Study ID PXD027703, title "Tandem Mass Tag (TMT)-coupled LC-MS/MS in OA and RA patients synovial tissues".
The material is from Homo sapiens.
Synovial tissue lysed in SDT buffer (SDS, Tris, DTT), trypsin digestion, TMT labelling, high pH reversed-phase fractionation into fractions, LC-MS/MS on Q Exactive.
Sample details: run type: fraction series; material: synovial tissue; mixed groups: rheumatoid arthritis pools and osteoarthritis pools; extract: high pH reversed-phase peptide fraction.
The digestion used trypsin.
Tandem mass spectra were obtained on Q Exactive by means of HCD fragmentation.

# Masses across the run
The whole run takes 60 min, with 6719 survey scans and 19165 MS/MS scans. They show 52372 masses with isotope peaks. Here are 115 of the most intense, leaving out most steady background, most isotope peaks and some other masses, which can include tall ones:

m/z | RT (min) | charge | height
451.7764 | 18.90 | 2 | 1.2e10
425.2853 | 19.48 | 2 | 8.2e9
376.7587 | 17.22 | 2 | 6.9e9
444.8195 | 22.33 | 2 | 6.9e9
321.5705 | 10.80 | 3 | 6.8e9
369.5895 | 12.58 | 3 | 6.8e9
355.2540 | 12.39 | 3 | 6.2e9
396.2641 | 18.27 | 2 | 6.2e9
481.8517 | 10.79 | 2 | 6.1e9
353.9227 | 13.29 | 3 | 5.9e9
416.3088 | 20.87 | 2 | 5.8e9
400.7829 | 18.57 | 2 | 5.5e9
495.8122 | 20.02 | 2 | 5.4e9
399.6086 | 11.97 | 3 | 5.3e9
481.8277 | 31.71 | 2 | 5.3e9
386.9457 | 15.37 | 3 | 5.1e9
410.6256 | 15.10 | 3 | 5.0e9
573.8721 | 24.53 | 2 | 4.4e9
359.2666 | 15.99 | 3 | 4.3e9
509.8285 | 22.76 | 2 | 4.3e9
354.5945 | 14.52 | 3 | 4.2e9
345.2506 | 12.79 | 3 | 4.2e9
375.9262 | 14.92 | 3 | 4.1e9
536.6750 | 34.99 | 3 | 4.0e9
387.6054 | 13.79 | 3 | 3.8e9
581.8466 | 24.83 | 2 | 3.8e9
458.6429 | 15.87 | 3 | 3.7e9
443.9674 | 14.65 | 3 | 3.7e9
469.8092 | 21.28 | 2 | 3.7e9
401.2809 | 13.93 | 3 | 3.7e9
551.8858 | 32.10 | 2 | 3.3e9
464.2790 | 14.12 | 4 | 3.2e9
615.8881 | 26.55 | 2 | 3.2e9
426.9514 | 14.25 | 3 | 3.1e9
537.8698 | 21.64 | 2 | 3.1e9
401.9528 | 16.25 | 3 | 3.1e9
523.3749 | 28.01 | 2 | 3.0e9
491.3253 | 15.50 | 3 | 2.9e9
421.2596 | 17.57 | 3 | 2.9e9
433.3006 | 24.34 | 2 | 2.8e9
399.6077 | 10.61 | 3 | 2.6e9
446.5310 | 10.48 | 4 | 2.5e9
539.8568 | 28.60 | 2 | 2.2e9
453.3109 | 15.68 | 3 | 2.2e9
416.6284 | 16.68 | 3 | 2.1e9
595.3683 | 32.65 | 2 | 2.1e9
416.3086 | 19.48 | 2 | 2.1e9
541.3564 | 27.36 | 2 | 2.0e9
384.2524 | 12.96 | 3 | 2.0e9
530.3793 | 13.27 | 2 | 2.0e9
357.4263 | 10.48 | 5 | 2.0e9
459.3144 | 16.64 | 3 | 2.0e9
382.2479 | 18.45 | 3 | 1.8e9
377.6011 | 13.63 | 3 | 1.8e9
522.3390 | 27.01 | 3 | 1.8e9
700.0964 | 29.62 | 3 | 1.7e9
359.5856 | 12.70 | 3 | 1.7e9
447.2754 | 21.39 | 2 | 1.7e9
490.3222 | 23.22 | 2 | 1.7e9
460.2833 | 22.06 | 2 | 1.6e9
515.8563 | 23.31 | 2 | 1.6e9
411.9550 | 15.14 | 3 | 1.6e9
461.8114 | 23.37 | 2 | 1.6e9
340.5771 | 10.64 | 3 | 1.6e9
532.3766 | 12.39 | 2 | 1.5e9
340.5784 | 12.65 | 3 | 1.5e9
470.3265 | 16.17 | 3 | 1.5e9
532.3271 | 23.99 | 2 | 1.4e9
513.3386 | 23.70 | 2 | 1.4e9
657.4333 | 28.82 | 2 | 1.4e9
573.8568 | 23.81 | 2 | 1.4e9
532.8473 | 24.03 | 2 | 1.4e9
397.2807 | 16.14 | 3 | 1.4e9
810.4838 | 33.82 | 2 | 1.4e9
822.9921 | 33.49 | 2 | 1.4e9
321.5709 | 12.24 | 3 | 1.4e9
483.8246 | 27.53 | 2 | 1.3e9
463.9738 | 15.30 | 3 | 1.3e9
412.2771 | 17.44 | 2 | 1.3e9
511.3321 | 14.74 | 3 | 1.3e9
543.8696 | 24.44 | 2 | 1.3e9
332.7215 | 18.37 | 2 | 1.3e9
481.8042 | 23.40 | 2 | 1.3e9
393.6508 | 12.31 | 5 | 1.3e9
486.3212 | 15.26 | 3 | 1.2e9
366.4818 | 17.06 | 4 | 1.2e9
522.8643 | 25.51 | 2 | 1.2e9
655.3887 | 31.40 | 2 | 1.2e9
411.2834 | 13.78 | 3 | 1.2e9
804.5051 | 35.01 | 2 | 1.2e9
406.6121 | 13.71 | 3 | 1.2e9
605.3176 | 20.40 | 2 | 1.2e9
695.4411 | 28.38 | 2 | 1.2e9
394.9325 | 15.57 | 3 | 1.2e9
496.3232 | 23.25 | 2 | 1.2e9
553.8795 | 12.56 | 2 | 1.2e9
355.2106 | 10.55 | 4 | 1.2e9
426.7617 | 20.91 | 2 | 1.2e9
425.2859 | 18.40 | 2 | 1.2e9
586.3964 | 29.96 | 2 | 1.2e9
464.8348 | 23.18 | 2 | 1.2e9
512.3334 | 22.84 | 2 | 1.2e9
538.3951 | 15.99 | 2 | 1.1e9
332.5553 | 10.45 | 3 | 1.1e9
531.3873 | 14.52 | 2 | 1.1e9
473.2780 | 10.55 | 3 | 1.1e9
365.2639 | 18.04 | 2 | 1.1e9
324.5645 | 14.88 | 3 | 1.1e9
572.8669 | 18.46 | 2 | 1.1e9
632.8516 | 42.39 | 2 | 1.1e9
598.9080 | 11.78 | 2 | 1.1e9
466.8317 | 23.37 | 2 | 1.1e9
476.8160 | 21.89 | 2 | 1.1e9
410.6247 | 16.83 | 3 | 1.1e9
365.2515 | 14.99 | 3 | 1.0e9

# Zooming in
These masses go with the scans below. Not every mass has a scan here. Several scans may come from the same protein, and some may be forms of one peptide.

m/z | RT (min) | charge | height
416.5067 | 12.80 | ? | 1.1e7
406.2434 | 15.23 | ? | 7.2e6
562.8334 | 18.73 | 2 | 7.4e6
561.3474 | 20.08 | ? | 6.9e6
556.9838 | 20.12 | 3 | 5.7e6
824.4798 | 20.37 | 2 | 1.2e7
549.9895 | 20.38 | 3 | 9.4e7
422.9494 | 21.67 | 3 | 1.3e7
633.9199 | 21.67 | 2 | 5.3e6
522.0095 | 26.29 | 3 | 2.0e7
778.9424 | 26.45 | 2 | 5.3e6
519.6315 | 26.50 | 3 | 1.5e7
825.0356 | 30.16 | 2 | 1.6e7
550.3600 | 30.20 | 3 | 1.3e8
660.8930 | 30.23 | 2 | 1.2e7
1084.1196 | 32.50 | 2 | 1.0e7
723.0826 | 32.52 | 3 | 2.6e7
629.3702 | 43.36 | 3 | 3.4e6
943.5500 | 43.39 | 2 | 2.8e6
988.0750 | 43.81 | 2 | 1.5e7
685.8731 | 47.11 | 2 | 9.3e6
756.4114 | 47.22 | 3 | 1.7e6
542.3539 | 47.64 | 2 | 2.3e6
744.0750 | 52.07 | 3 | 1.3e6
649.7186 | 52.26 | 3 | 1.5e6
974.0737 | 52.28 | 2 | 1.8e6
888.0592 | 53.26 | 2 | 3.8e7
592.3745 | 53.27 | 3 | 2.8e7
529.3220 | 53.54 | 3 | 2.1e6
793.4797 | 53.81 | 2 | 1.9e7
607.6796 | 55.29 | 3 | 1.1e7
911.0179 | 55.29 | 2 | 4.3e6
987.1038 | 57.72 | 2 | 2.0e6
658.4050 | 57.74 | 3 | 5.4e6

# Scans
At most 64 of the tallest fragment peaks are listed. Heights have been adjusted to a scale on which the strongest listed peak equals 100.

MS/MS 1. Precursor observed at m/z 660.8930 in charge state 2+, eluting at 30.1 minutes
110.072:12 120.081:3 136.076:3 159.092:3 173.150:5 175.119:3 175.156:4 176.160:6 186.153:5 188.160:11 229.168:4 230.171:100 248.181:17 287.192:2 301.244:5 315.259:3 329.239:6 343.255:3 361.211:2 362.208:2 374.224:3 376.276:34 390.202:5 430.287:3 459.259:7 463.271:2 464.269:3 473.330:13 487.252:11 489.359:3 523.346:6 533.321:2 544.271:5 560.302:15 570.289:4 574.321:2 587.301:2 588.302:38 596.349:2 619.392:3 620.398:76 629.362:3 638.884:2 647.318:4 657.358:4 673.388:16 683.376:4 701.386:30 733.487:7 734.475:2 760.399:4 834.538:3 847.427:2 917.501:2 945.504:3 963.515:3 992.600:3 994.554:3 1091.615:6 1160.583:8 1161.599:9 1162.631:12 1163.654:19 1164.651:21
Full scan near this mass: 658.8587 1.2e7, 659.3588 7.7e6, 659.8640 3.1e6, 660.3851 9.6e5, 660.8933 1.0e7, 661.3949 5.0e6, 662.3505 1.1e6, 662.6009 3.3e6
Annotation: 376.276 is y1 +K(tmt); 523.346 is y2 +F; 620.398 is y3 +P; 733.487 is y4 +I; 834.538 is y5 +T; 994.554 is y6 +C(cam); 487.252 is b2 +(tmt)-PC(cam); 588.302 is b3 +T; 701.386 is b4 +I; 945.504 is b6 +PF; 570.289 is b3-H2O; 683.376 is b4-H2O; 459.259 is a2; 560.302 is a3; 673.388 is a4; 120.081 is Imm-F; 230.171 is whole tag
Peptide: (tmt)-PC(cam)TIPFK(tmt)
Estimated confidence: 99%
Lower-ranked matches: -
From: C-type mannose receptor 2 (MRC2, Q9UBG0)

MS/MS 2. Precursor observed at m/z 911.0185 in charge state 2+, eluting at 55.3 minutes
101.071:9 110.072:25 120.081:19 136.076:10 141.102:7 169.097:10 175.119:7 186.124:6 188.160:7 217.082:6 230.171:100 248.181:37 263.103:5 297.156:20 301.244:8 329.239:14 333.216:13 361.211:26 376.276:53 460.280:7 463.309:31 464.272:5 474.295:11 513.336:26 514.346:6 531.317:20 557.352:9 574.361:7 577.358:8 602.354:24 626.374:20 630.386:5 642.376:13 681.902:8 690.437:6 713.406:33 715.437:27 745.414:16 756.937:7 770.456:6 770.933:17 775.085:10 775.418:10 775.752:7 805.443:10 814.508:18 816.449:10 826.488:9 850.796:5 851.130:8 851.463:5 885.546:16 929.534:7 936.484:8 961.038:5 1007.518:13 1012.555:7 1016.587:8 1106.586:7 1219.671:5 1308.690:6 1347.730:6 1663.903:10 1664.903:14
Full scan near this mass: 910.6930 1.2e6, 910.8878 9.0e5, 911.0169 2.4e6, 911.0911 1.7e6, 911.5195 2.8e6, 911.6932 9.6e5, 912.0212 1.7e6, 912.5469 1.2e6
Annotation: 376.276 is y1 +K(tmt); 513.336 is y2 +H; 642.376 is y3 +E; 805.443 is y4 +Y; 936.484 is y5 +M; 1007.518 is y6 +A; 1106.586 is y7 +V; 1219.671 is y8 +L; 1347.730 is y10 +GA; 361.211 is b1 +(tmt)-M; 474.295 is b2 +L; 531.317 is b3 +G; 602.354 is b4 +A; 715.437 is b5 +L; 814.508 is b6 +V; 885.546 is b7 +A; 1016.587 is b8 +M; 1308.690 is b10 +YE; 333.216 is a1; 574.361 is a4; 110.072 is Imm-H; 136.076 is Imm-Y; 230.171 is whole tag
Peptide: (tmt)-MLGALVAMYEHK(tmt)
Estimated confidence: 99%
Lower-ranked matches: -
From: Glucose-6-phosphate isomerase (GPI, P06744)

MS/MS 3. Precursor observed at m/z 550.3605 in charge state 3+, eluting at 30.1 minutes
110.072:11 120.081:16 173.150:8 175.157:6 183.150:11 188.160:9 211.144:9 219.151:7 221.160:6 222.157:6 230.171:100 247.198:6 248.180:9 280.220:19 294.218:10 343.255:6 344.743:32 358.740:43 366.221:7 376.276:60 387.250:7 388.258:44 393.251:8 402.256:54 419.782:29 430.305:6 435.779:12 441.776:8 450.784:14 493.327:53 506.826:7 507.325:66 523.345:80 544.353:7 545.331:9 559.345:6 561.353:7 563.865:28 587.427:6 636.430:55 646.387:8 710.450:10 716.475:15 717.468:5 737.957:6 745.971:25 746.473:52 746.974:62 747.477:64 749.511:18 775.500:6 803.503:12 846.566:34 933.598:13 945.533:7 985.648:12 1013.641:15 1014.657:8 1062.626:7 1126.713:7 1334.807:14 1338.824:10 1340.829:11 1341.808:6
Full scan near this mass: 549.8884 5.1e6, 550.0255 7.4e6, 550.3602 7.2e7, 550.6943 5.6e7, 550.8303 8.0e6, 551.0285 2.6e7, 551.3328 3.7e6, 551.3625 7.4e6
Annotation: 376.276 is y1 +K(tmt); 523.345 is y2 +F; 636.430 is y3 +L; 749.511 is y4 +L; 846.566 is y5 +P; 933.598 is y6 +S; 587.427 is b1 +(tmt)-K(tmt); 294.218 is b1(2+); 716.475 is b2 +E; 358.740 is b2(2+); 803.503 is b3 +S; 402.256 is b3(2+); 450.784 is b4(2+) +P; 1013.641 is b5 +L; 507.325 is b5(2+); 563.865 is b6(2+) +L; 393.251 is b3-H2O(2+); 441.776 is b4-H2O(2+); 985.648 is a5; 544.353 is precursor-H2O(3+); 183.150 is int. PL-CO; 211.144 is int. PL; 120.081 is Imm-F; 230.171 is whole tag
Peptide: (tmt)-K(tmt)ESPLLFK(tmt)
Estimated confidence: 99%
Lower-ranked matches: -
From: Moesin (MSN, P26038)

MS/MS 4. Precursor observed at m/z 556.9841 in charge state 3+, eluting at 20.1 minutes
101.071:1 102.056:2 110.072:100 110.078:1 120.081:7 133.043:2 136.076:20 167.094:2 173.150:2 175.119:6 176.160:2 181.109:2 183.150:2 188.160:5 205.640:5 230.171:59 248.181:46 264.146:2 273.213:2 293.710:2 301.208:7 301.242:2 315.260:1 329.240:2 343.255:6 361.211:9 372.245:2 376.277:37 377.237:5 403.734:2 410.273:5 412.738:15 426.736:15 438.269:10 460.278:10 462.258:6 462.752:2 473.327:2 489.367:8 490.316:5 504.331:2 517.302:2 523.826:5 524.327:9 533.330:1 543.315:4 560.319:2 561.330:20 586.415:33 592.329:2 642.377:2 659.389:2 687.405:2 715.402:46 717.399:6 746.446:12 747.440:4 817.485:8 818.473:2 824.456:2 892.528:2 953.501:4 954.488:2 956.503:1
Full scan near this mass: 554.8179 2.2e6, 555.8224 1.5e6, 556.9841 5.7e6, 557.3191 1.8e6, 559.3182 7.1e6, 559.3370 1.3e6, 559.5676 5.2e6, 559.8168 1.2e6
Annotation: 376.277 is y1 +K(tmt); 489.367 is y2 +I; 586.415 is y3 +P; 293.710 is y3(2+); 746.446 is y4 +C(cam); 817.485 is y5 +A; 361.211 is b1 +(tmt)-M; 460.278 is b2 +V; 561.330 is b3 +T; 715.402 is b5 +PG; 426.736 is b6(2+) +H; 462.258 is b7(2+) +A; 543.315 is b3-H2O; 533.330 is a3; 687.405 is a5; 110.072 is Imm-H; 133.043 is Imm-C(cam); 230.171 is whole tag
Peptide: (tmt)-MVTPGHAC(cam)PIK(tmt)
Estimated confidence: 99%
Lower-ranked matches: -
From: Fructose-bisphosphate aldolase C (ALDOC, P09972)

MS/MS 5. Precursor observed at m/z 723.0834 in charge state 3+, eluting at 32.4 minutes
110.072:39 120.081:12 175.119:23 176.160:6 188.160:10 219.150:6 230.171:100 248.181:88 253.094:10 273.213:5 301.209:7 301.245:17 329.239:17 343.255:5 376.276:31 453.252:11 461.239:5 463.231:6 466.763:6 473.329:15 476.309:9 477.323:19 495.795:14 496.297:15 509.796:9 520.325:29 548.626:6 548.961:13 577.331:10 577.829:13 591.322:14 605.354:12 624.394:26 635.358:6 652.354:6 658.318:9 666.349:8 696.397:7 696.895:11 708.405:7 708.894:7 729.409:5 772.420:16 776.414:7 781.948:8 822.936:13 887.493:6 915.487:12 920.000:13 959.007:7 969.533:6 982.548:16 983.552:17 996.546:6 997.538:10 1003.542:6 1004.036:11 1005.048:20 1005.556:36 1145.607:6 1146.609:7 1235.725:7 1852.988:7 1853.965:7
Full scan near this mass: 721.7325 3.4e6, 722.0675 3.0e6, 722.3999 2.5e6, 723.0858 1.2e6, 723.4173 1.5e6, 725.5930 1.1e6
Annotation: 376.276 is y1 +K(tmt); 477.323 is y2 +T; 624.394 is y3 +F; 1235.725 is y9; 781.948 is y12(2+) +GNR; 920.000 is y14(2+) +FE; 329.239 is b1 +(tmt)-V; 476.309 is b2 +F; 605.354 is b3 +E; 776.414 is b5 +GN; 466.763 is b6(2+) +R; 666.349 is b10(2+); 772.420 is b12(2+) +IV; 915.487 is b6-NH3; 887.493 is b14-H2O(2+); 301.245 is a1; 120.081 is Imm-F; 230.171 is whole tag
Peptide: (tmt)-VFEGNRPTNSIVFTK(tmt)
Estimated confidence: 99%
Lower-ranked matches: -
From: Glucose-6-phosphate isomerase (GPI, P06744)

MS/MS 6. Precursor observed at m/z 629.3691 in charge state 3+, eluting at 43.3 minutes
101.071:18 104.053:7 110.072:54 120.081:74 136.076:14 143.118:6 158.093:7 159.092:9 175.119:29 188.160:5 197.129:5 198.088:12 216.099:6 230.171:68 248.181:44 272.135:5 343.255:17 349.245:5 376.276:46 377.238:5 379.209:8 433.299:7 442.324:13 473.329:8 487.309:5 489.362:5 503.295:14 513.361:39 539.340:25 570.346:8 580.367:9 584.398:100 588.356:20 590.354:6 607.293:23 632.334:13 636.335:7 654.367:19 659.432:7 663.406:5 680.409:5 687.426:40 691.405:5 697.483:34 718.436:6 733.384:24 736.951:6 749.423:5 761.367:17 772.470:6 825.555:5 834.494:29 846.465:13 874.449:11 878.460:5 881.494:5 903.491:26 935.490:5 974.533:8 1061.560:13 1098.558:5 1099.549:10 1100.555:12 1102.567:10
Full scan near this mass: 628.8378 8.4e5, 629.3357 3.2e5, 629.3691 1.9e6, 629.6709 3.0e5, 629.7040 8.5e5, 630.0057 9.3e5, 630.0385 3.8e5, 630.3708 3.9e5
Annotation: 175.119 is y1 +R; 503.295 is y4 +TLN; 632.334 is y5 +E; 733.384 is y6 +T; 846.465 is y7 +L; 903.491 is y8 +G; 974.533 is y9 +A; 1061.560 is y10 +S; 343.255 is b1 +(tmt)-L; 442.324 is b2 +V; 513.361 is b3 +A; 584.398 is b4 +A; 697.483 is b5 +I; 158.093 is y1-NH3; 272.135 is y2-NH3; 198.088 is int. SAG-H2O; 216.099 is int. SAG; 101.071 is Imm-Q; 230.171 is whole tag
Peptide: (tmt)-LVAAIQSAGLTETLNR
Estimated confidence: 99%
Lower-ranked matches: -
From: Transforming growth factor-beta-induced protein ig-h3 (TGFBI, Q15582)

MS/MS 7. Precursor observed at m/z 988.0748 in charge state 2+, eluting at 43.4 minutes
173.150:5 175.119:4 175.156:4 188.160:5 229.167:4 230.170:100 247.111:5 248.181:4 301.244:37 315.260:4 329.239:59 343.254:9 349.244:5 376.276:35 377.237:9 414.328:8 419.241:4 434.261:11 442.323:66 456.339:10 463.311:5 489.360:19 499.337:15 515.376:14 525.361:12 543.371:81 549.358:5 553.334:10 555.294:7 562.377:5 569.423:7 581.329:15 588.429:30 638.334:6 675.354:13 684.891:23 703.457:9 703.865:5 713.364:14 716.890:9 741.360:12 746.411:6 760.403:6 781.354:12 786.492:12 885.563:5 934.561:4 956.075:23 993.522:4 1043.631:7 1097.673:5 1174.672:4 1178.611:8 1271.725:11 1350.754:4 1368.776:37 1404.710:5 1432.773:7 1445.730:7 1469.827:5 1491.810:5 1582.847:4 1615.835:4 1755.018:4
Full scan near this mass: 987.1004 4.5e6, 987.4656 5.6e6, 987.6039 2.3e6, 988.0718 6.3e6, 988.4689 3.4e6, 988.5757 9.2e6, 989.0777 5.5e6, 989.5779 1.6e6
Annotation: 376.276 is y1 +K(tmt); 489.360 is y2 +L; 588.429 is y3 +V; 703.457 is y4 +D; 1432.773 is y11; 716.890 is y11(2+); 329.239 is b1 +(tmt)-V; 442.323 is b2 +L; 543.371 is b3 +T; 1174.672 is y9-CH4SO; 1271.725 is y10-CH4SO; 1368.776 is y11-CH4SO; 684.891 is y11-CH4SO(2+); 1469.827 is y12-CH4SO; 525.361 is b3-H2O; 301.244 is a1; 414.328 is a2; 515.376 is a3; 956.075 is precursor-CH4SO(2+); 230.170 is whole tag
Peptide: (tmt)-VLTPPM(ox)GTVMDVLK(tmt)
Estimated confidence: 70%
Lower-ranked matches: (tmt)-VLTPPMGTVM(ox)DVLK(tmt) (25%)
Localization is not certain.
From: Transforming growth factor-beta-induced protein ig-h3 (TGFBI, Q15582)

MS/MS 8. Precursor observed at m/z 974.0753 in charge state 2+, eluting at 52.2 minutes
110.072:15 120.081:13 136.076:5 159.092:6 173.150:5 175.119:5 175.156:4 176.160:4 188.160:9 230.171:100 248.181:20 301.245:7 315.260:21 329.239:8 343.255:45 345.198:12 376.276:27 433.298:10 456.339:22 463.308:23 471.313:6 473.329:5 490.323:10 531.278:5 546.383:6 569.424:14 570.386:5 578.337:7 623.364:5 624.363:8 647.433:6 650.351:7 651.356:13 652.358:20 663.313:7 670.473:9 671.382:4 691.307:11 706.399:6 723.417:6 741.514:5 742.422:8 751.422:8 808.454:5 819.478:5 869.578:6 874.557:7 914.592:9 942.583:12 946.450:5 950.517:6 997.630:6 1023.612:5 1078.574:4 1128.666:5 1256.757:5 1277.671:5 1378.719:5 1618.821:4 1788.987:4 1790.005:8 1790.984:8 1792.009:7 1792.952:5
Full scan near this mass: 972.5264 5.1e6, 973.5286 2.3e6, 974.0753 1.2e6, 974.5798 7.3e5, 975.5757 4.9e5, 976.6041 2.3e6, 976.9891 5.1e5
Annotation: 376.276 is y1 +K(tmt); 463.308 is y2 +S; 578.337 is y3 +D; 706.399 is y4 +Q; 819.478 is y5 +L; 950.517 is y6 +M; 1078.574 is y7 +Q; 1277.671 is y9 +AQ; 1378.719 is y10 +T; 343.255 is b1 +(tmt)-L; 456.339 is b2 +L; 569.424 is b3 +L; 670.473 is b4 +T; 741.514 is b5 +A; 869.578 is b6 +Q; 997.630 is b7 +Q; 1128.666 is b8 +M; 531.278 is y7-NH3(2+); 315.260 is a1; 230.171 is whole tag
Peptide: (tmt)-LLLTAQQMLQDSK(tmt)
Estimated confidence: 99%
Lower-ranked matches: -
From: Serine/threonine-protein kinase N1 (PKN1, Q16512)

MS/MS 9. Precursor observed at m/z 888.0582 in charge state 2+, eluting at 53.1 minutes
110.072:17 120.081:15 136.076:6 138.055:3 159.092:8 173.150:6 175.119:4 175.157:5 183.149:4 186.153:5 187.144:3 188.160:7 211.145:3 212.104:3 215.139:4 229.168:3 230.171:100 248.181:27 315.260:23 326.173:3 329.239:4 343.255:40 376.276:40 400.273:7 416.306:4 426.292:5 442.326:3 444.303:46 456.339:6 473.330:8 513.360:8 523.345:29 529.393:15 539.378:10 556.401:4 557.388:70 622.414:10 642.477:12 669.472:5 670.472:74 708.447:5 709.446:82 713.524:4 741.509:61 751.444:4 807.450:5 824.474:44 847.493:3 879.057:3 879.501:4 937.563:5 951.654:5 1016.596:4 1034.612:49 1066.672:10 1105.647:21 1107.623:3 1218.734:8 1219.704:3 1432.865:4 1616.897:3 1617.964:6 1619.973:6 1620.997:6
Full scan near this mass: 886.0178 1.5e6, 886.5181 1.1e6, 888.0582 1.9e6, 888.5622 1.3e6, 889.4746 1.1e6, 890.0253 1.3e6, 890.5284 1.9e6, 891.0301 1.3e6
Annotation: 376.276 is y1 +K(tmt); 523.345 is y2 +F; 622.414 is y3 +V; 709.446 is y4 +S; 824.474 is y5 +N(deam); 937.563 is y6 +L; 1034.612 is y7 +P; 1105.647 is y8 +A; 1218.734 is y9 +L; 1432.865 is y11 +TL; 343.255 is b1 +(tmt)-L; 444.303 is b2 +T; 557.388 is b3 +L; 670.472 is b4 +L; 741.509 is b5 +A; 951.654 is b7 +PL; 1066.672 is b8 +N(deam); 807.450 is y5-NH3; 1016.596 is y7-H2O; 426.292 is b2-H2O; 539.378 is b3-H2O; 315.260 is a1; 416.306 is a2; 529.393 is a3; 642.477 is a4; 879.057 is precursor-H2O(2+); 183.149 is int. PL-CO; 187.144 is int. TL-CO; 211.145 is int. PL; 215.139 is int. TL; 326.173 is int. PLN(deam); 120.081 is Imm-F; 230.171 is whole tag
Peptide: (tmt)-LTLLAPLN(deam)SVFK(tmt)
Estimated confidence: 99%
Lower-ranked matches: -
From: Transforming growth factor-beta-induced protein ig-h3 (TGFBI, Q15582)

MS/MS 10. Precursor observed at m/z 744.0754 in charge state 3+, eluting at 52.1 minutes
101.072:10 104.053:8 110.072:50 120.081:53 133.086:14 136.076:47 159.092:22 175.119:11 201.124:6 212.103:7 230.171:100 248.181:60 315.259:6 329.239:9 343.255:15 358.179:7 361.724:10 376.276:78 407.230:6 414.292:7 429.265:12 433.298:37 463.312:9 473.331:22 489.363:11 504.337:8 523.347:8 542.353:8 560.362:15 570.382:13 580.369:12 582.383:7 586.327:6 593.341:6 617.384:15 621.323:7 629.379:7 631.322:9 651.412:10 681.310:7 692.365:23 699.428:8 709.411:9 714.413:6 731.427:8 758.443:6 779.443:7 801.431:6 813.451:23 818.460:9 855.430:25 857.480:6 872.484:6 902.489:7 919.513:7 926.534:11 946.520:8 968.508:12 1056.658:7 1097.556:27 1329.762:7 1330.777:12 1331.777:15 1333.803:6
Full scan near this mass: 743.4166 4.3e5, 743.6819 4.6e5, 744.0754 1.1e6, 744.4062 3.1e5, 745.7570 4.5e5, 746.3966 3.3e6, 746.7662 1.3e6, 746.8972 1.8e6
Annotation: 376.276 is y1 +K(tmt); 433.298 is y2 +G; 580.369 is y3 +F; 709.411 is y4 +E; 343.255 is b1 +(tmt)-I; 414.292 is b2 +A; 582.383 is b4 +PA; 813.451 is b6 +C(cam)A; 926.534 is b7 +I; 315.259 is a1; 104.053 is Imm-M; 120.081 is Imm-F; 136.076 is Imm-Y; 230.171 is whole tag
Peptide: (tmt)-IAPAC(cam)AIMISTYEFGK(tmt)
Estimated confidence: 99%
Lower-ranked matches: -
From: Mitochondrial glutathione transporter SLC25A40 (SLC25A40, Q8TBP6)

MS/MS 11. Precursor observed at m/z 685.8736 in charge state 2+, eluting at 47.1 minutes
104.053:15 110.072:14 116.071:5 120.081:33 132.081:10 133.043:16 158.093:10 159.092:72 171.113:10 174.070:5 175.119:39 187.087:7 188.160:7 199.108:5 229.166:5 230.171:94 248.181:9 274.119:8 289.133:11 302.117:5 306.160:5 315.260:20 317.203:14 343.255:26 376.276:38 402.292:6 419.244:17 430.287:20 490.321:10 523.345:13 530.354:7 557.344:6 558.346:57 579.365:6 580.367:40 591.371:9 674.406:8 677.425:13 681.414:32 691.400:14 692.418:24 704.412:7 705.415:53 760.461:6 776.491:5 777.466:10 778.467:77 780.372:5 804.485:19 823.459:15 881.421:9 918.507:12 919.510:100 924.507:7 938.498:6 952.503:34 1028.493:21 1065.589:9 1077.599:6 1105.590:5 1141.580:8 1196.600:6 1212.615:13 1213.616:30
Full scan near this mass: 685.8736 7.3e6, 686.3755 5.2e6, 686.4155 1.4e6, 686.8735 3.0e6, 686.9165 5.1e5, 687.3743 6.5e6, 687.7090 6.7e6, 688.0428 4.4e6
Annotation: 175.119 is y1 +R; 306.160 is y2 +M; 419.244 is y3 +L; 780.372 is y6 +TME; 881.421 is y7 +T; 1028.493 is y8 +F; 343.255 is b1 +(tmt)-L; 490.321 is b2 +F; 591.371 is b3 +T; 692.418 is b4 +T; 823.459 is b5 +M; 952.503 is b6 +E; 1065.589 is b7 +L; 158.093 is y1-NH3; 289.133 is y2-NH3; 674.406 is b4-H2O; 315.260 is a1; 924.507 is a6; 104.053 is Imm-M; 120.081 is Imm-F; 230.171 is whole tag
Peptide: (tmt)-LFTTMELMR
Estimated confidence: 99%
Lower-ranked matches: -
From: 26S proteasome non-ATPase regulatory subunit 12 (PSMD12, O00232)
Probable second peptide in the scan: (tmt)-TIQFVDWC(cam)PTGFK(tmt)/3 at m/z 686.37, with 376.276 is y1; 523.345 is y2; 580.367 is y3; 681.414 is y4; 778.467 is y5; 938.498 is y6

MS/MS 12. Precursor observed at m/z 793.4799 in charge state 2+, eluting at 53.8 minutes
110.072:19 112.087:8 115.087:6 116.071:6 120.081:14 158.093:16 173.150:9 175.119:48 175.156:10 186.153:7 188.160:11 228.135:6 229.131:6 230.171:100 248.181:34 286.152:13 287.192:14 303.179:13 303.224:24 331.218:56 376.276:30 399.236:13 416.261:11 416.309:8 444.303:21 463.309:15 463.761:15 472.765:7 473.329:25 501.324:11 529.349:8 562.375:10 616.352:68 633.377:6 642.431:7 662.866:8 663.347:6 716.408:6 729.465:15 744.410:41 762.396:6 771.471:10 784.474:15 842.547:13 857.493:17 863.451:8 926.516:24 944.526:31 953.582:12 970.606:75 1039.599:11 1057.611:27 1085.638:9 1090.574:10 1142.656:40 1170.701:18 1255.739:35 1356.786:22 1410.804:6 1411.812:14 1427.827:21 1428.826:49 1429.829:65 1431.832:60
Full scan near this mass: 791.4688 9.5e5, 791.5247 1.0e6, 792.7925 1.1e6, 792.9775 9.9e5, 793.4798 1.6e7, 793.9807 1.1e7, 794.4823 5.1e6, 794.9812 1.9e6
Annotation: 175.119 is y1 +R; 303.179 is y3 +GA; 416.261 is y4 +L; 529.349 is y5 +L; 642.431 is y6 +L; 729.465 is y7 +S; 842.547 is y8 +L; 970.606 is y9 +Q; 1085.638 is y10 +D; 1142.656 is y11 +G; 1255.739 is y12 +L; 331.218 is b1 +(tmt)-T; 444.303 is b2 +L; 501.324 is b3 +G; 616.352 is b4 +D; 744.410 is b5 +Q; 857.493 is b6 +L; 944.526 is b7 +S; 1057.611 is b8 +L; 1170.701 is b9 +L; 158.093 is y1-NH3; 229.131 is y2-NH3; 286.152 is y3-NH3; 399.236 is y4-NH3; 953.582 is y9-NH3; 926.516 is b7-H2O; 1039.599 is b8-H2O; 303.224 is a1; 416.309 is a2; 473.329 is a3; 784.474 is precursor-H2O(2+); 112.087 is Imm-R-NH3; 230.171 is whole tag
Peptide: (tmt)-TLGDQLSLLLGAR
Estimated confidence: 99%
Lower-ranked matches: -
From: C-type mannose receptor 2 (MRC2, Q9UBG0)

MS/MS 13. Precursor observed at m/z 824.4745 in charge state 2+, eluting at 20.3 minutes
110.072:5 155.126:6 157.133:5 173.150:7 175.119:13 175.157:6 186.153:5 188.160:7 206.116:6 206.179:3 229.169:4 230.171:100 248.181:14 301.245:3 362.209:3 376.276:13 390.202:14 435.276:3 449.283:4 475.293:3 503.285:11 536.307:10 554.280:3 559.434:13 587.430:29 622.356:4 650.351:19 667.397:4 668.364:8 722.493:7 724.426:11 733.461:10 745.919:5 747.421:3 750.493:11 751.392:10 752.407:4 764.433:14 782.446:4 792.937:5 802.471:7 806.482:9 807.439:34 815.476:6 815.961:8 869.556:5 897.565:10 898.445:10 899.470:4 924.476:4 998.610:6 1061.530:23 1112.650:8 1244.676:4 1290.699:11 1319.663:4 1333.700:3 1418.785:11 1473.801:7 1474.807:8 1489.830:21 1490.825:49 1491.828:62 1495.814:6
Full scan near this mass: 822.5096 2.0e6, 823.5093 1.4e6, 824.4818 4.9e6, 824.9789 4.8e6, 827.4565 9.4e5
Annotation: 376.276 is y1 +K(tmt); 536.307 is y2 +C(cam); 650.351 is y3 +N; 751.392 is y4 +T; 1061.530 is y6 +YF; 587.430 is b1 +(tmt)-K(tmt); 750.493 is b2 +Y; 897.565 is b3 +F; 998.610 is b4 +T; 1112.650 is b5 +N; 733.461 is b2-NH3; 559.434 is a1; 722.493 is a2; 815.476 is precursor-H2O(2+); 815.961 is precursor-NH3(2+); 230.171 is whole tag
Peptide: (tmt)-K(tmt)YFTNC(cam)K(tmt)
Estimated confidence: 90%
Lower-ranked matches: -
From: Transforming growth factor-beta-induced protein ig-h3 (TGFBI, Q15582)

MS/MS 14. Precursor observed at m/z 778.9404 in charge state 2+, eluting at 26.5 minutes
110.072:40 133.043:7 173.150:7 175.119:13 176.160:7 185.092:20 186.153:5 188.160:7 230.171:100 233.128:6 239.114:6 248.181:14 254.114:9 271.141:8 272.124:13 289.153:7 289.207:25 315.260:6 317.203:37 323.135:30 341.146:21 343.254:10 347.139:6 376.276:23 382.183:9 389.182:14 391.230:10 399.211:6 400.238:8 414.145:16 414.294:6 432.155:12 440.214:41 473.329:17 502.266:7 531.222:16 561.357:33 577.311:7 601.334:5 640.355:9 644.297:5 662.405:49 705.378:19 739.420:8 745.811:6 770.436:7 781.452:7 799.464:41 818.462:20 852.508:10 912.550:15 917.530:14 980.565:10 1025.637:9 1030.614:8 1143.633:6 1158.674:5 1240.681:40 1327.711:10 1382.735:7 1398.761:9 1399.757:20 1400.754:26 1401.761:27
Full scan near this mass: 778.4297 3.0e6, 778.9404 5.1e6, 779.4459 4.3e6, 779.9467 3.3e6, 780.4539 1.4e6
Annotation: 175.119 is y1 +R; 399.211 is y3 +HS; 640.355 is y5 +LQ; 739.420 is y6 +V; 852.508 is y7 +L; 980.565 is y8 +Q; 1143.633 is y9 +Y; 1240.681 is y10 +P; 317.203 is b1 +(tmt)-S; 705.378 is b4 +PYQ; 818.462 is b5 +L; 917.530 is b6 +V; 1030.614 is b7 +L; 1158.674 is b8 +Q; 382.183 is y3-NH3; 289.207 is a1; 770.436 is precursor-NH3(2+); 389.182 is int. PYQ; 502.266 is int. PYQL; 601.334 is int. PYQLV; 110.072 is Imm-H; 230.171 is whole tag
Peptide: (tmt)-SPYQLVLQHSR
Estimated confidence: 99%
Lower-ranked matches: -
From: Transforming growth factor-beta-induced protein ig-h3 (TGFBI, Q15582)

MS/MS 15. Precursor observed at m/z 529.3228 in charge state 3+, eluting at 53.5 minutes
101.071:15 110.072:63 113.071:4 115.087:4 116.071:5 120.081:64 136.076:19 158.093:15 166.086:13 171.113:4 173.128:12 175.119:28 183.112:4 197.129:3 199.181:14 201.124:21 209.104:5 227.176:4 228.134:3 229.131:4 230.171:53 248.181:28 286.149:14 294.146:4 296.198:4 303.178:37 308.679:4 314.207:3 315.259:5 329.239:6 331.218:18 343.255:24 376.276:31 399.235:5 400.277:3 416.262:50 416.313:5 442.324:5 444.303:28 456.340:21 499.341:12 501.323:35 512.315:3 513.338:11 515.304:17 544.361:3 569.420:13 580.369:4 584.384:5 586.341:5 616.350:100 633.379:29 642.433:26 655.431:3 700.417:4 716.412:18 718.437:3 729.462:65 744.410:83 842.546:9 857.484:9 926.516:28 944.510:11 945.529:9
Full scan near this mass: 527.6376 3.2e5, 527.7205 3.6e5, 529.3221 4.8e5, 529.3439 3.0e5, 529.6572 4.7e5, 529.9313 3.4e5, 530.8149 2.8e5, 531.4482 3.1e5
Same neutral mass as scan 12, at another charge and at about the same time. The peaks in common include that scan's b4, b5, y1, y3, y4, y6, y7 and y8.
Annotation: 175.119 is y1 +R; 303.178 is y3 +GA; 416.262 is y4 +L; 642.433 is y6 +LL; 729.462 is y7 +S; 842.546 is y8 +L; 331.218 is b1 +(tmt)-T; 444.303 is b2 +L; 501.323 is b3 +G; 616.350 is b4 +D; 744.410 is b5 +Q; 158.093 is y1-NH3; 229.131 is y2-NH3; 286.149 is y3-NH3; 399.235 is y4-NH3; 512.315 is y5-NH3; 926.516 is b7-H2O; 716.412 is a5; 171.113 is int. LG; 173.128 is int. LS-CO; 183.112 is int. LS-H2O; 199.181 is int. LL-CO; 201.124 is int. LS; 227.176 is int. LL; 296.198 is int. LSL-H2O; 314.207 is int. LSL; 101.071 is Imm-Q; 230.171 is whole tag
Peptide: (tmt)-TLGDQLSLLLGAR
Estimated confidence: 99%
Lower-ranked matches: -
From: C-type mannose receptor 2 (MRC2, Q9UBG0)

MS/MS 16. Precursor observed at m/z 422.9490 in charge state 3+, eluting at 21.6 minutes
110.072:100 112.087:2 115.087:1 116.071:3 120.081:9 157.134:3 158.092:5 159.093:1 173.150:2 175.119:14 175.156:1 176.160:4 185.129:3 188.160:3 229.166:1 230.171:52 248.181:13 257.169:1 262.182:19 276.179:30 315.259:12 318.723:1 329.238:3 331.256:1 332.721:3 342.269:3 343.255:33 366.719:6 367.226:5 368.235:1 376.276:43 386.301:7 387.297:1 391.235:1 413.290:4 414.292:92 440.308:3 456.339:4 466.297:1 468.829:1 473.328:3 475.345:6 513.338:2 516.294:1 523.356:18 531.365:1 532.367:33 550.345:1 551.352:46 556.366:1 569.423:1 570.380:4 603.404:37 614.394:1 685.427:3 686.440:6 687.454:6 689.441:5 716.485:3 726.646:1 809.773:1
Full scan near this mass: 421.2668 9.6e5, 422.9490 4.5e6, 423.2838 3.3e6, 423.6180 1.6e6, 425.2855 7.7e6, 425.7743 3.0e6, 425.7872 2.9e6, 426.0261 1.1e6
Annotation: 376.276 is y1 +K(tmt); 475.345 is y2 +V; 532.367 is y3 +G; 603.404 is y4 +A; 716.485 is y5 +L; 343.255 is b1 +(tmt)-I; 414.292 is b2 +A; 551.352 is b3 +H; 276.179 is b3(2+); 332.721 is b4(2+) +L; 315.259 is a1; 386.301 is a2; 523.356 is a3; 157.134 is int. LA-CO; 185.129 is int. LA; 110.072 is Imm-H; 230.171 is whole tag
Peptide: (tmt)-IAHLAGVK(tmt)
Estimated confidence: 99%
Lower-ranked matches: -
From: Nucleoprotein TPR (TPR, P12270)

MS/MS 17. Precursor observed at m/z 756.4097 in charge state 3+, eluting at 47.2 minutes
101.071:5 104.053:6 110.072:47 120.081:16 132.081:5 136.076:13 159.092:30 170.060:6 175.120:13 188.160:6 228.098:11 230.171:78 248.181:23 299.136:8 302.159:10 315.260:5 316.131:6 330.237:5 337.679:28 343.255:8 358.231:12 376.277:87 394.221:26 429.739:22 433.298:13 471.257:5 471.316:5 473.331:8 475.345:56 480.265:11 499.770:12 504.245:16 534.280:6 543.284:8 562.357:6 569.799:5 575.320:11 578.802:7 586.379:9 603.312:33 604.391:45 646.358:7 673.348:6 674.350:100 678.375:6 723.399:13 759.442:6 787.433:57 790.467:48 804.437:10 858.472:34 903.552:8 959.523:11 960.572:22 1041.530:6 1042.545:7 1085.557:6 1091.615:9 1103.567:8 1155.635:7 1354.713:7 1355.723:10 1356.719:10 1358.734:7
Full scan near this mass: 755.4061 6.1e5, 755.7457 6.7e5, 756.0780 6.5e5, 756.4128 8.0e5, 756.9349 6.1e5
Annotation: 376.277 is y1 +K(tmt); 475.345 is y2 +V; 604.391 is y3 +E; 790.467 is y4 +W; 903.552 is y5 +L; 960.572 is y6 +G; 1091.615 is y7 +M; 504.245 is b3 +(tmt)-GGC(cam); 603.312 is b4 +V; 674.350 is b5 +A; 787.433 is b6 +L; 858.472 is b7 +A; 959.523 is b8 +T; 1103.567 is b10 +GS; 586.379 is y3-H2O; 1085.557 is b10-H2O; 575.320 is a4; 646.358 is a5; 759.442 is a6; 316.131 is int. WE; 104.053 is Imm-M; 159.092 is Imm-W; 230.171 is whole tag
Peptide: (tmt)-GGC(cam)VALATGSAMGLWEVK(tmt) selected as M+2
Estimated confidence: 99%
Lower-ranked matches: -
From: C-type mannose receptor 2 (MRC2, Q9UBG0)

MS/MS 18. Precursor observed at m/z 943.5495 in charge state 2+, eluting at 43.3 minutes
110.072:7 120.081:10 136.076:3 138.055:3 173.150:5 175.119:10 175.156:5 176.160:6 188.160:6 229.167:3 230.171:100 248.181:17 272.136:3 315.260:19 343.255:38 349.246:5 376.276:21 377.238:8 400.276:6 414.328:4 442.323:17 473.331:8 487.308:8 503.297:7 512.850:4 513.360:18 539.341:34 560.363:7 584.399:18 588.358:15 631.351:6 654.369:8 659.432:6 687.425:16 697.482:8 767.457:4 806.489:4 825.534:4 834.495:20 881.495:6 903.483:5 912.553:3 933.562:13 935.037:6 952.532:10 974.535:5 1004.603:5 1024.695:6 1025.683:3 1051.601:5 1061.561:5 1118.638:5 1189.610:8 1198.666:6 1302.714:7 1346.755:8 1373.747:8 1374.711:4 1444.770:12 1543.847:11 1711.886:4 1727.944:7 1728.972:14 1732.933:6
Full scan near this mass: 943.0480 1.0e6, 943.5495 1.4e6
Same neutral mass as scan 6, at another charge and at about the same time. The peaks in common include that scan's b3, b4, b5, y1, y4, y8, y9 and y10.
Annotation: 175.119 is y1 +R; 503.297 is y4 +TLN; 903.483 is y8; 974.535 is y9 +A; 1061.561 is y10 +S; 1189.610 is y11 +Q; 1302.714 is y12 +I; 1373.747 is y13 +A; 1444.770 is y14 +A; 1543.847 is y15 +V; 343.255 is b1 +(tmt)-L; 442.323 is b2 +V; 513.360 is b3 +A; 584.399 is b4 +A; 697.482 is b5 +I; 825.534 is b6 +Q; 912.553 is b7 +S; 272.136 is y2-NH3; 315.260 is a1; 414.328 is a2; 935.037 is precursor-NH3(2+); 230.171 is whole tag
Peptide: (tmt)-LVAAIQSAGLTETLNR
Estimated confidence: 99%
Lower-ranked matches: -
From: Transforming growth factor-beta-induced protein ig-h3 (TGFBI, Q15582)
Probable second peptide in the scan: (tmt)-LGSTVFVANLDYK(tmt)/2 at m/z 943.05, with 376.276 is y1; 400.276 is b2; 487.308 is b3; 539.341 is y2; 588.358 is b4; 654.369 is y3; 687.425 is b5; 767.457 is y4; 834.495 is b6; 881.495 is y5; 933.562 is b7; 952.532 is y6; 1004.603 is b8; 1051.601 is y7; 1118.638 is b9; 1198.666 is y8; 1346.755 is b11

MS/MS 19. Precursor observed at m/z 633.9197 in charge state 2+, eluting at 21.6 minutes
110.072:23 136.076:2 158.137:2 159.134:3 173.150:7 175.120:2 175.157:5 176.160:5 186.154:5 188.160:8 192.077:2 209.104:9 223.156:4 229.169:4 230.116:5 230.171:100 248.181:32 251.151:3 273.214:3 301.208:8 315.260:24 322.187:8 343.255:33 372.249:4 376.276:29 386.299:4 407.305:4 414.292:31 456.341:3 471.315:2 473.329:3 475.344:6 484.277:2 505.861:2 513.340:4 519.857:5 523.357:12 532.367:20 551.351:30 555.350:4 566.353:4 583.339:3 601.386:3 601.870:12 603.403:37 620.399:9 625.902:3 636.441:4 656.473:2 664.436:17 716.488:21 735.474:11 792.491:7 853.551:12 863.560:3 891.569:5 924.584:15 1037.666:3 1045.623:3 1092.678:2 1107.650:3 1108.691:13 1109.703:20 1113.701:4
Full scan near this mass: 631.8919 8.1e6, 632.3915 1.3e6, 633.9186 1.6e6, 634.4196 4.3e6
Same neutral mass as scan 16, at another charge and at about the same time. Recurring here: that scan's b1, b2, b3, y1, y2, y3, y4 and y5.
Annotation: 376.276 is y1 +K(tmt); 475.344 is y2 +V; 532.367 is y3 +G; 603.403 is y4 +A; 716.488 is y5 +L; 853.551 is y6 +H; 924.584 is y7 +A; 343.255 is b1 +(tmt)-I; 414.292 is b2 +A; 551.351 is b3 +H; 664.436 is b4 +L; 735.474 is b5 +A; 792.491 is b6 +G; 891.569 is b7 +V; 315.260 is a1; 386.299 is a2; 523.357 is a3; 636.441 is a4; 209.104 is int. AH; 223.156 is int. HL-CO; 251.151 is int. HL; 322.187 is int. AHL; 110.072 is Imm-H; 230.171 is whole tag
Peptide: (tmt)-IAHLAGVK(tmt)
Estimated confidence: 99%
Lower-ranked matches: -
From: Nucleoprotein TPR (TPR, P12270)

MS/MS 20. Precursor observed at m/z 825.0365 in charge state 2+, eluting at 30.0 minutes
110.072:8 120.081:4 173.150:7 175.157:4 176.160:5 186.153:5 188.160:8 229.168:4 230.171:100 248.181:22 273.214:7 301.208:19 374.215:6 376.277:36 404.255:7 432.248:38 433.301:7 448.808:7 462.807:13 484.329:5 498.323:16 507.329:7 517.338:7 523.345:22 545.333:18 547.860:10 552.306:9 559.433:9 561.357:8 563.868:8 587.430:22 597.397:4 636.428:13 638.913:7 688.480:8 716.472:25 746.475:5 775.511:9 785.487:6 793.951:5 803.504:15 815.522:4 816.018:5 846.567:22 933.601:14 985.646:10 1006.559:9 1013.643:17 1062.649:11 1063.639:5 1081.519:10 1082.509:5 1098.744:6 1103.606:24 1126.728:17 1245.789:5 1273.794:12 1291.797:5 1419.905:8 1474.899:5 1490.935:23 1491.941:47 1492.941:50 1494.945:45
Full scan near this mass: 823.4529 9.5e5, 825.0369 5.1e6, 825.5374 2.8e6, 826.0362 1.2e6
The same neutral mass as scan 3, in a different charge state and at about the same time. Shared peaks include that scan's b5, b5(2+), b6(2+), y1, y2, y3, y5 and y6.
Annotation: 376.277 is y1 +K(tmt); 523.345 is y2 +F; 636.428 is y3 +L; 846.567 is y5 +PL; 933.601 is y6 +S; 1062.649 is y7 +E; 587.430 is b1 +(tmt)-K(tmt); 716.472 is b2 +E; 803.504 is b3 +S; 1013.643 is b5 +PL; 507.329 is b5(2+); 1126.728 is b6 +L; 563.868 is b6(2+); 1273.794 is b7 +F; 785.487 is b3-H2O; 498.323 is b5-H2O(2+); 559.433 is a1; 688.480 is a2; 775.511 is a3; 985.646 is a5; 120.081 is Imm-F; 230.171 is whole tag
Peptide: (tmt)-K(tmt)ESPLLFK(tmt)
Estimated confidence: 99%
Lower-ranked matches: -
From: Moesin (MSN, P26038)
Probable second peptide in the scan: (tmt)-AMLPPNSFQGK(tmt)/2 at m/z 824.47, with 432.248 is b2; 433.301 is y2; 545.333 is b3; 561.357 is y3; 1006.559 is y7; 1103.606 is y8

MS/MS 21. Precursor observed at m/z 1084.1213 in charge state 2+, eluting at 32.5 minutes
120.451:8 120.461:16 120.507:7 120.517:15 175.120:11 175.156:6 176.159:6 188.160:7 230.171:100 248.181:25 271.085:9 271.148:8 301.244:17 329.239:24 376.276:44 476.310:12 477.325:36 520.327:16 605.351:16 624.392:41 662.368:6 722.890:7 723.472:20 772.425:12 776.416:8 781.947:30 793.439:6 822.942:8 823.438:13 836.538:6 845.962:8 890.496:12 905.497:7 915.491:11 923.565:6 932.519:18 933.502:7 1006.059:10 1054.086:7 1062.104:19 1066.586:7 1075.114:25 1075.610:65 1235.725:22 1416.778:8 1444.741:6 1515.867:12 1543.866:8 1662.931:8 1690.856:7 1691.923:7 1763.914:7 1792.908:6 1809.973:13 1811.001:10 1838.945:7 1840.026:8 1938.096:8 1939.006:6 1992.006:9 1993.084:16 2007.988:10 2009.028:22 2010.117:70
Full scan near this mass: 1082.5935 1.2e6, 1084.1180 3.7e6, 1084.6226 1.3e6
Same neutral mass as scan 5, in a different charge state and at about the same time. The peaks in common include scan 5's b3, b5, b12(2+), y1, y2, y3, y9 and y12(2+).
Annotation: 376.276 is y1 +K(tmt); 477.325 is y2 +T; 624.392 is y3 +F; 723.472 is y4 +V; 836.538 is y5 +I; 1235.725 is y9; 781.947 is y12(2+) +GNR; 1691.923 is y13 +E; 329.239 is b1 +(tmt)-V; 476.310 is b2 +F; 605.351 is b3 +E; 662.368 is b4 +G; 776.416 is b5 +N; 932.519 is b6 +R; 722.890 is b11(2+); 1543.866 is b12 +V; 772.425 is b12(2+); 845.962 is b13(2+) +F; 915.491 is b6-NH3; 301.244 is a1; 1075.114 is precursor-H2O(2+); 1075.610 is precursor-NH3(2+); 230.171 is whole tag
Peptide: (tmt)-VFEGNRPTNSIVFTK(tmt)
Estimated confidence: 99%
Lower-ranked matches: -
From: Glucose-6-phosphate isomerase (GPI, P06744)

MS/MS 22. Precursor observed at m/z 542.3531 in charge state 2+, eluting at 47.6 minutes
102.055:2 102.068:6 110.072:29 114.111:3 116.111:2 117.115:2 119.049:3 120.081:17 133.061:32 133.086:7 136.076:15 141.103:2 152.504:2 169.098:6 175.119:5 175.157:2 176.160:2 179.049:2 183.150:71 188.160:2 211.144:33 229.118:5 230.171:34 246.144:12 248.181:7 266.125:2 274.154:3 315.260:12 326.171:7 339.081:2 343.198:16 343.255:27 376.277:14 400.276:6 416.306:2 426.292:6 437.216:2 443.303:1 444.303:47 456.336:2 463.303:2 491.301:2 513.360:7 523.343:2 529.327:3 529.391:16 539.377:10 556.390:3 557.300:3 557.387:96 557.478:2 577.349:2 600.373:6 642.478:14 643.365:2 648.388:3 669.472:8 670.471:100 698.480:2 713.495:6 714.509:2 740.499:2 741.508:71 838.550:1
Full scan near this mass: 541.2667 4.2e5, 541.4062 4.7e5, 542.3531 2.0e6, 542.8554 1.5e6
Compared with scan 9, the neutral mass is about 691.41 Da lighter. The peaks in common include that scan's b1, b2, b3, b4 and b5. Shifted by that mass: scan 9's y5 to 133.061 (y1 here), y7 to 343.198 (y3 here).
Annotation: 133.061 is y1 +N; 246.144 is y2 +L; 343.198 is y3 +P; 343.255 is b1 +(tmt)-L; 444.303 is b2 +T; 557.387 is b3 +L; 670.471 is b4 +L; 741.508 is b5 +A; 229.118 is y2-NH3; 326.171 is y3-NH3; 426.292 is b2-H2O; 539.377 is b3-H2O; 315.260 is a1; 416.306 is a2; 529.391 is a3; 642.478 is a4; 141.103 is int. AP-CO; 169.098 is int. AP; 183.150 is int. PL-CO; 211.144 is int. PL; 230.171 is whole tag
Peptide: (tmt)-LTLLAPLN
Estimated confidence: 99%
Lower-ranked matches: -
From: Transforming growth factor-beta-induced protein ig-h3 (TGFBI, Q15582)

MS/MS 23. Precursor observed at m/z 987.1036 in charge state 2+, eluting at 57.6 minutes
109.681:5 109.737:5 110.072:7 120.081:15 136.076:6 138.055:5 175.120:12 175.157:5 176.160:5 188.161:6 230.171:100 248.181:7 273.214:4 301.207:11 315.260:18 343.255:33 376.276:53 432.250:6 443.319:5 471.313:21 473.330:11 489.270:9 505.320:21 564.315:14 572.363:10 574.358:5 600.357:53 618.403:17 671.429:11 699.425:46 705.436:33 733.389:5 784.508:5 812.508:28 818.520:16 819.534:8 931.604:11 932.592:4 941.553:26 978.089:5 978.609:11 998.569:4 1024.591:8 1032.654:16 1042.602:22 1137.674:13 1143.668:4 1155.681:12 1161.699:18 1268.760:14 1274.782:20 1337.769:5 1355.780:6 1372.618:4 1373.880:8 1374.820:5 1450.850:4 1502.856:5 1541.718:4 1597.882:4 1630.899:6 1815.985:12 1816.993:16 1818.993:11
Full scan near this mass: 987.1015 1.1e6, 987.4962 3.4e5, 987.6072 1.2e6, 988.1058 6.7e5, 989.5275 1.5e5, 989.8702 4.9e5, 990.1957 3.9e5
Annotation: 376.276 is y1 +K(tmt); 505.320 is y2 +E; 618.403 is y3 +L; 705.436 is y4 +S; 818.520 is y5 +L; 931.604 is y6 +L; 1032.654 is y7 +T; 1161.699 is y8 +E; 1274.782 is y9 +I; 343.255 is b1 +(tmt)-L; 471.313 is b2 +Q; 600.357 is b3 +E; 699.425 is b4 +V; 812.508 is b5 +I; 941.553 is b6 +E; 1042.602 is b7 +T; 1155.681 is b8 +L; 1268.760 is b9 +L; 1024.591 is b7-H2O; 1137.674 is b8-H2O; 315.260 is a1; 443.319 is a2; 572.363 is a3; 671.429 is a4; 978.089 is precursor-H2O(2+); 230.171 is whole tag
Peptide: (tmt)-LQEVIETLLSLEK(tmt)
Estimated confidence: 99%
Lower-ranked matches: -
From: 26S proteasome non-ATPase regulatory subunit 12 (PSMD12, O00232)

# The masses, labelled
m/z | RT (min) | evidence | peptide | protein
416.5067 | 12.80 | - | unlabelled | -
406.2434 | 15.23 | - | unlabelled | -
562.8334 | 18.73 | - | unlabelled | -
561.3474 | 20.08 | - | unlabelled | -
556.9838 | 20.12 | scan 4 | (tmt)-MVTPGHAC(cam)PIK(tmt) | ALDOC
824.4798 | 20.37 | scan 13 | (tmt)-K(tmt)YFTNC(cam)K(tmt) | TGFBI
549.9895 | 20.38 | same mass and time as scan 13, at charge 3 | (tmt)-K(tmt)YFTNC(cam)K(tmt) | TGFBI
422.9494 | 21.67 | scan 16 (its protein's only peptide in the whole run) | (tmt)-IAHLAGVK(tmt) | TPR (rests on one peptide)
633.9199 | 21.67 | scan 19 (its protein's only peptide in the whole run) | (tmt)-IAHLAGVK(tmt) | TPR (rests on one peptide)
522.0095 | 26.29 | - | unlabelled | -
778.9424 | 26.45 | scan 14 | (tmt)-SPYQLVLQHSR | TGFBI
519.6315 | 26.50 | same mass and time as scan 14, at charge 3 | (tmt)-SPYQLVLQHSR | TGFBI
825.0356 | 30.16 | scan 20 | (tmt)-K(tmt)ESPLLFK(tmt) | MSN
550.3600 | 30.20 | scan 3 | (tmt)-K(tmt)ESPLLFK(tmt) | MSN
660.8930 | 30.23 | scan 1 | (tmt)-PC(cam)TIPFK(tmt) | MRC2
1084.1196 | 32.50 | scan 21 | (tmt)-VFEGNRPTNSIVFTK(tmt) | GPI
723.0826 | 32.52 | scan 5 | (tmt)-VFEGNRPTNSIVFTK(tmt) | GPI
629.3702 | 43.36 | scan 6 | (tmt)-LVAAIQSAGLTETLNR | TGFBI
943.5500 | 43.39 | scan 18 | (tmt)-LVAAIQSAGLTETLNR | TGFBI
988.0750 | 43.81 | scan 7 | (tmt)-VLTPPM(ox)GTVMDVLK(tmt) (site uncertain) | TGFBI
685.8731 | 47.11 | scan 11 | (tmt)-LFTTMELMR | PSMD12
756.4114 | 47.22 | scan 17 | (tmt)-GGC(cam)VALATGSAMGLWEVK(tmt) selected as M+2 | MRC2
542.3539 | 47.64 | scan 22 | (tmt)-LTLLAPLN | TGFBI
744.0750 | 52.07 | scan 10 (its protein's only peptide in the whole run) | (tmt)-IAPAC(cam)AIMISTYEFGK(tmt) | SLC25A40 (rests on one peptide)
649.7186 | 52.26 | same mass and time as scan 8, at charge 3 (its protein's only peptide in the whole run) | (tmt)-LLLTAQQMLQDSK(tmt) | PKN1 (rests on one peptide)
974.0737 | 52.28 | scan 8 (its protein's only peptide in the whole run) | (tmt)-LLLTAQQMLQDSK(tmt) | PKN1 (rests on one peptide)
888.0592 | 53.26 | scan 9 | (tmt)-LTLLAPLN(deam)SVFK(tmt) | TGFBI
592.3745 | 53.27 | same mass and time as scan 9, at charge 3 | (tmt)-LTLLAPLN(deam)SVFK(tmt) | TGFBI
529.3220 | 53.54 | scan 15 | (tmt)-TLGDQLSLLLGAR | MRC2
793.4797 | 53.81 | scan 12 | (tmt)-TLGDQLSLLLGAR | MRC2
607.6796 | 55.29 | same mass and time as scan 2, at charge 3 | (tmt)-MLGALVAMYEHK(tmt) | GPI
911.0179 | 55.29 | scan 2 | (tmt)-MLGALVAMYEHK(tmt) | GPI
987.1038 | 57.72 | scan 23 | (tmt)-LQEVIETLLSLEK(tmt) | PSMD12
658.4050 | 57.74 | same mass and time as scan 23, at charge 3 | (tmt)-LQEVIETLLSLEK(tmt) | PSMD12

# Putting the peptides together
- Scans 1, 12, 15 and 17: 3 peptides of C-type mannose receptor 2 (MRC2, Q9UBG0). These scans cover residues 125-137, 186-192 and 616-633 of its 1479 residues.
- Scans 2, 5 and 21: 2 peptides of Glucose-6-phosphate isomerase (GPI, P06744). These scans cover residues 467-481 and 486-497 of its 558 residues.
- Scans 6, 7, 9, 13, 14, 18 and 22: 6 peptides of Transforming growth factor-beta-induced protein ig-h3 (TGFBI, Q15582). These scans cover residues 28-38, 60-66, 410-421, 497-510 and 518-533 of its 683 residues.
- Scans 11 and 23: 2 peptides of 26S proteasome non-ATPase regulatory subunit 12 (PSMD12, O00232). These scans cover residues 40-52 and 308-316 of its 456 residues.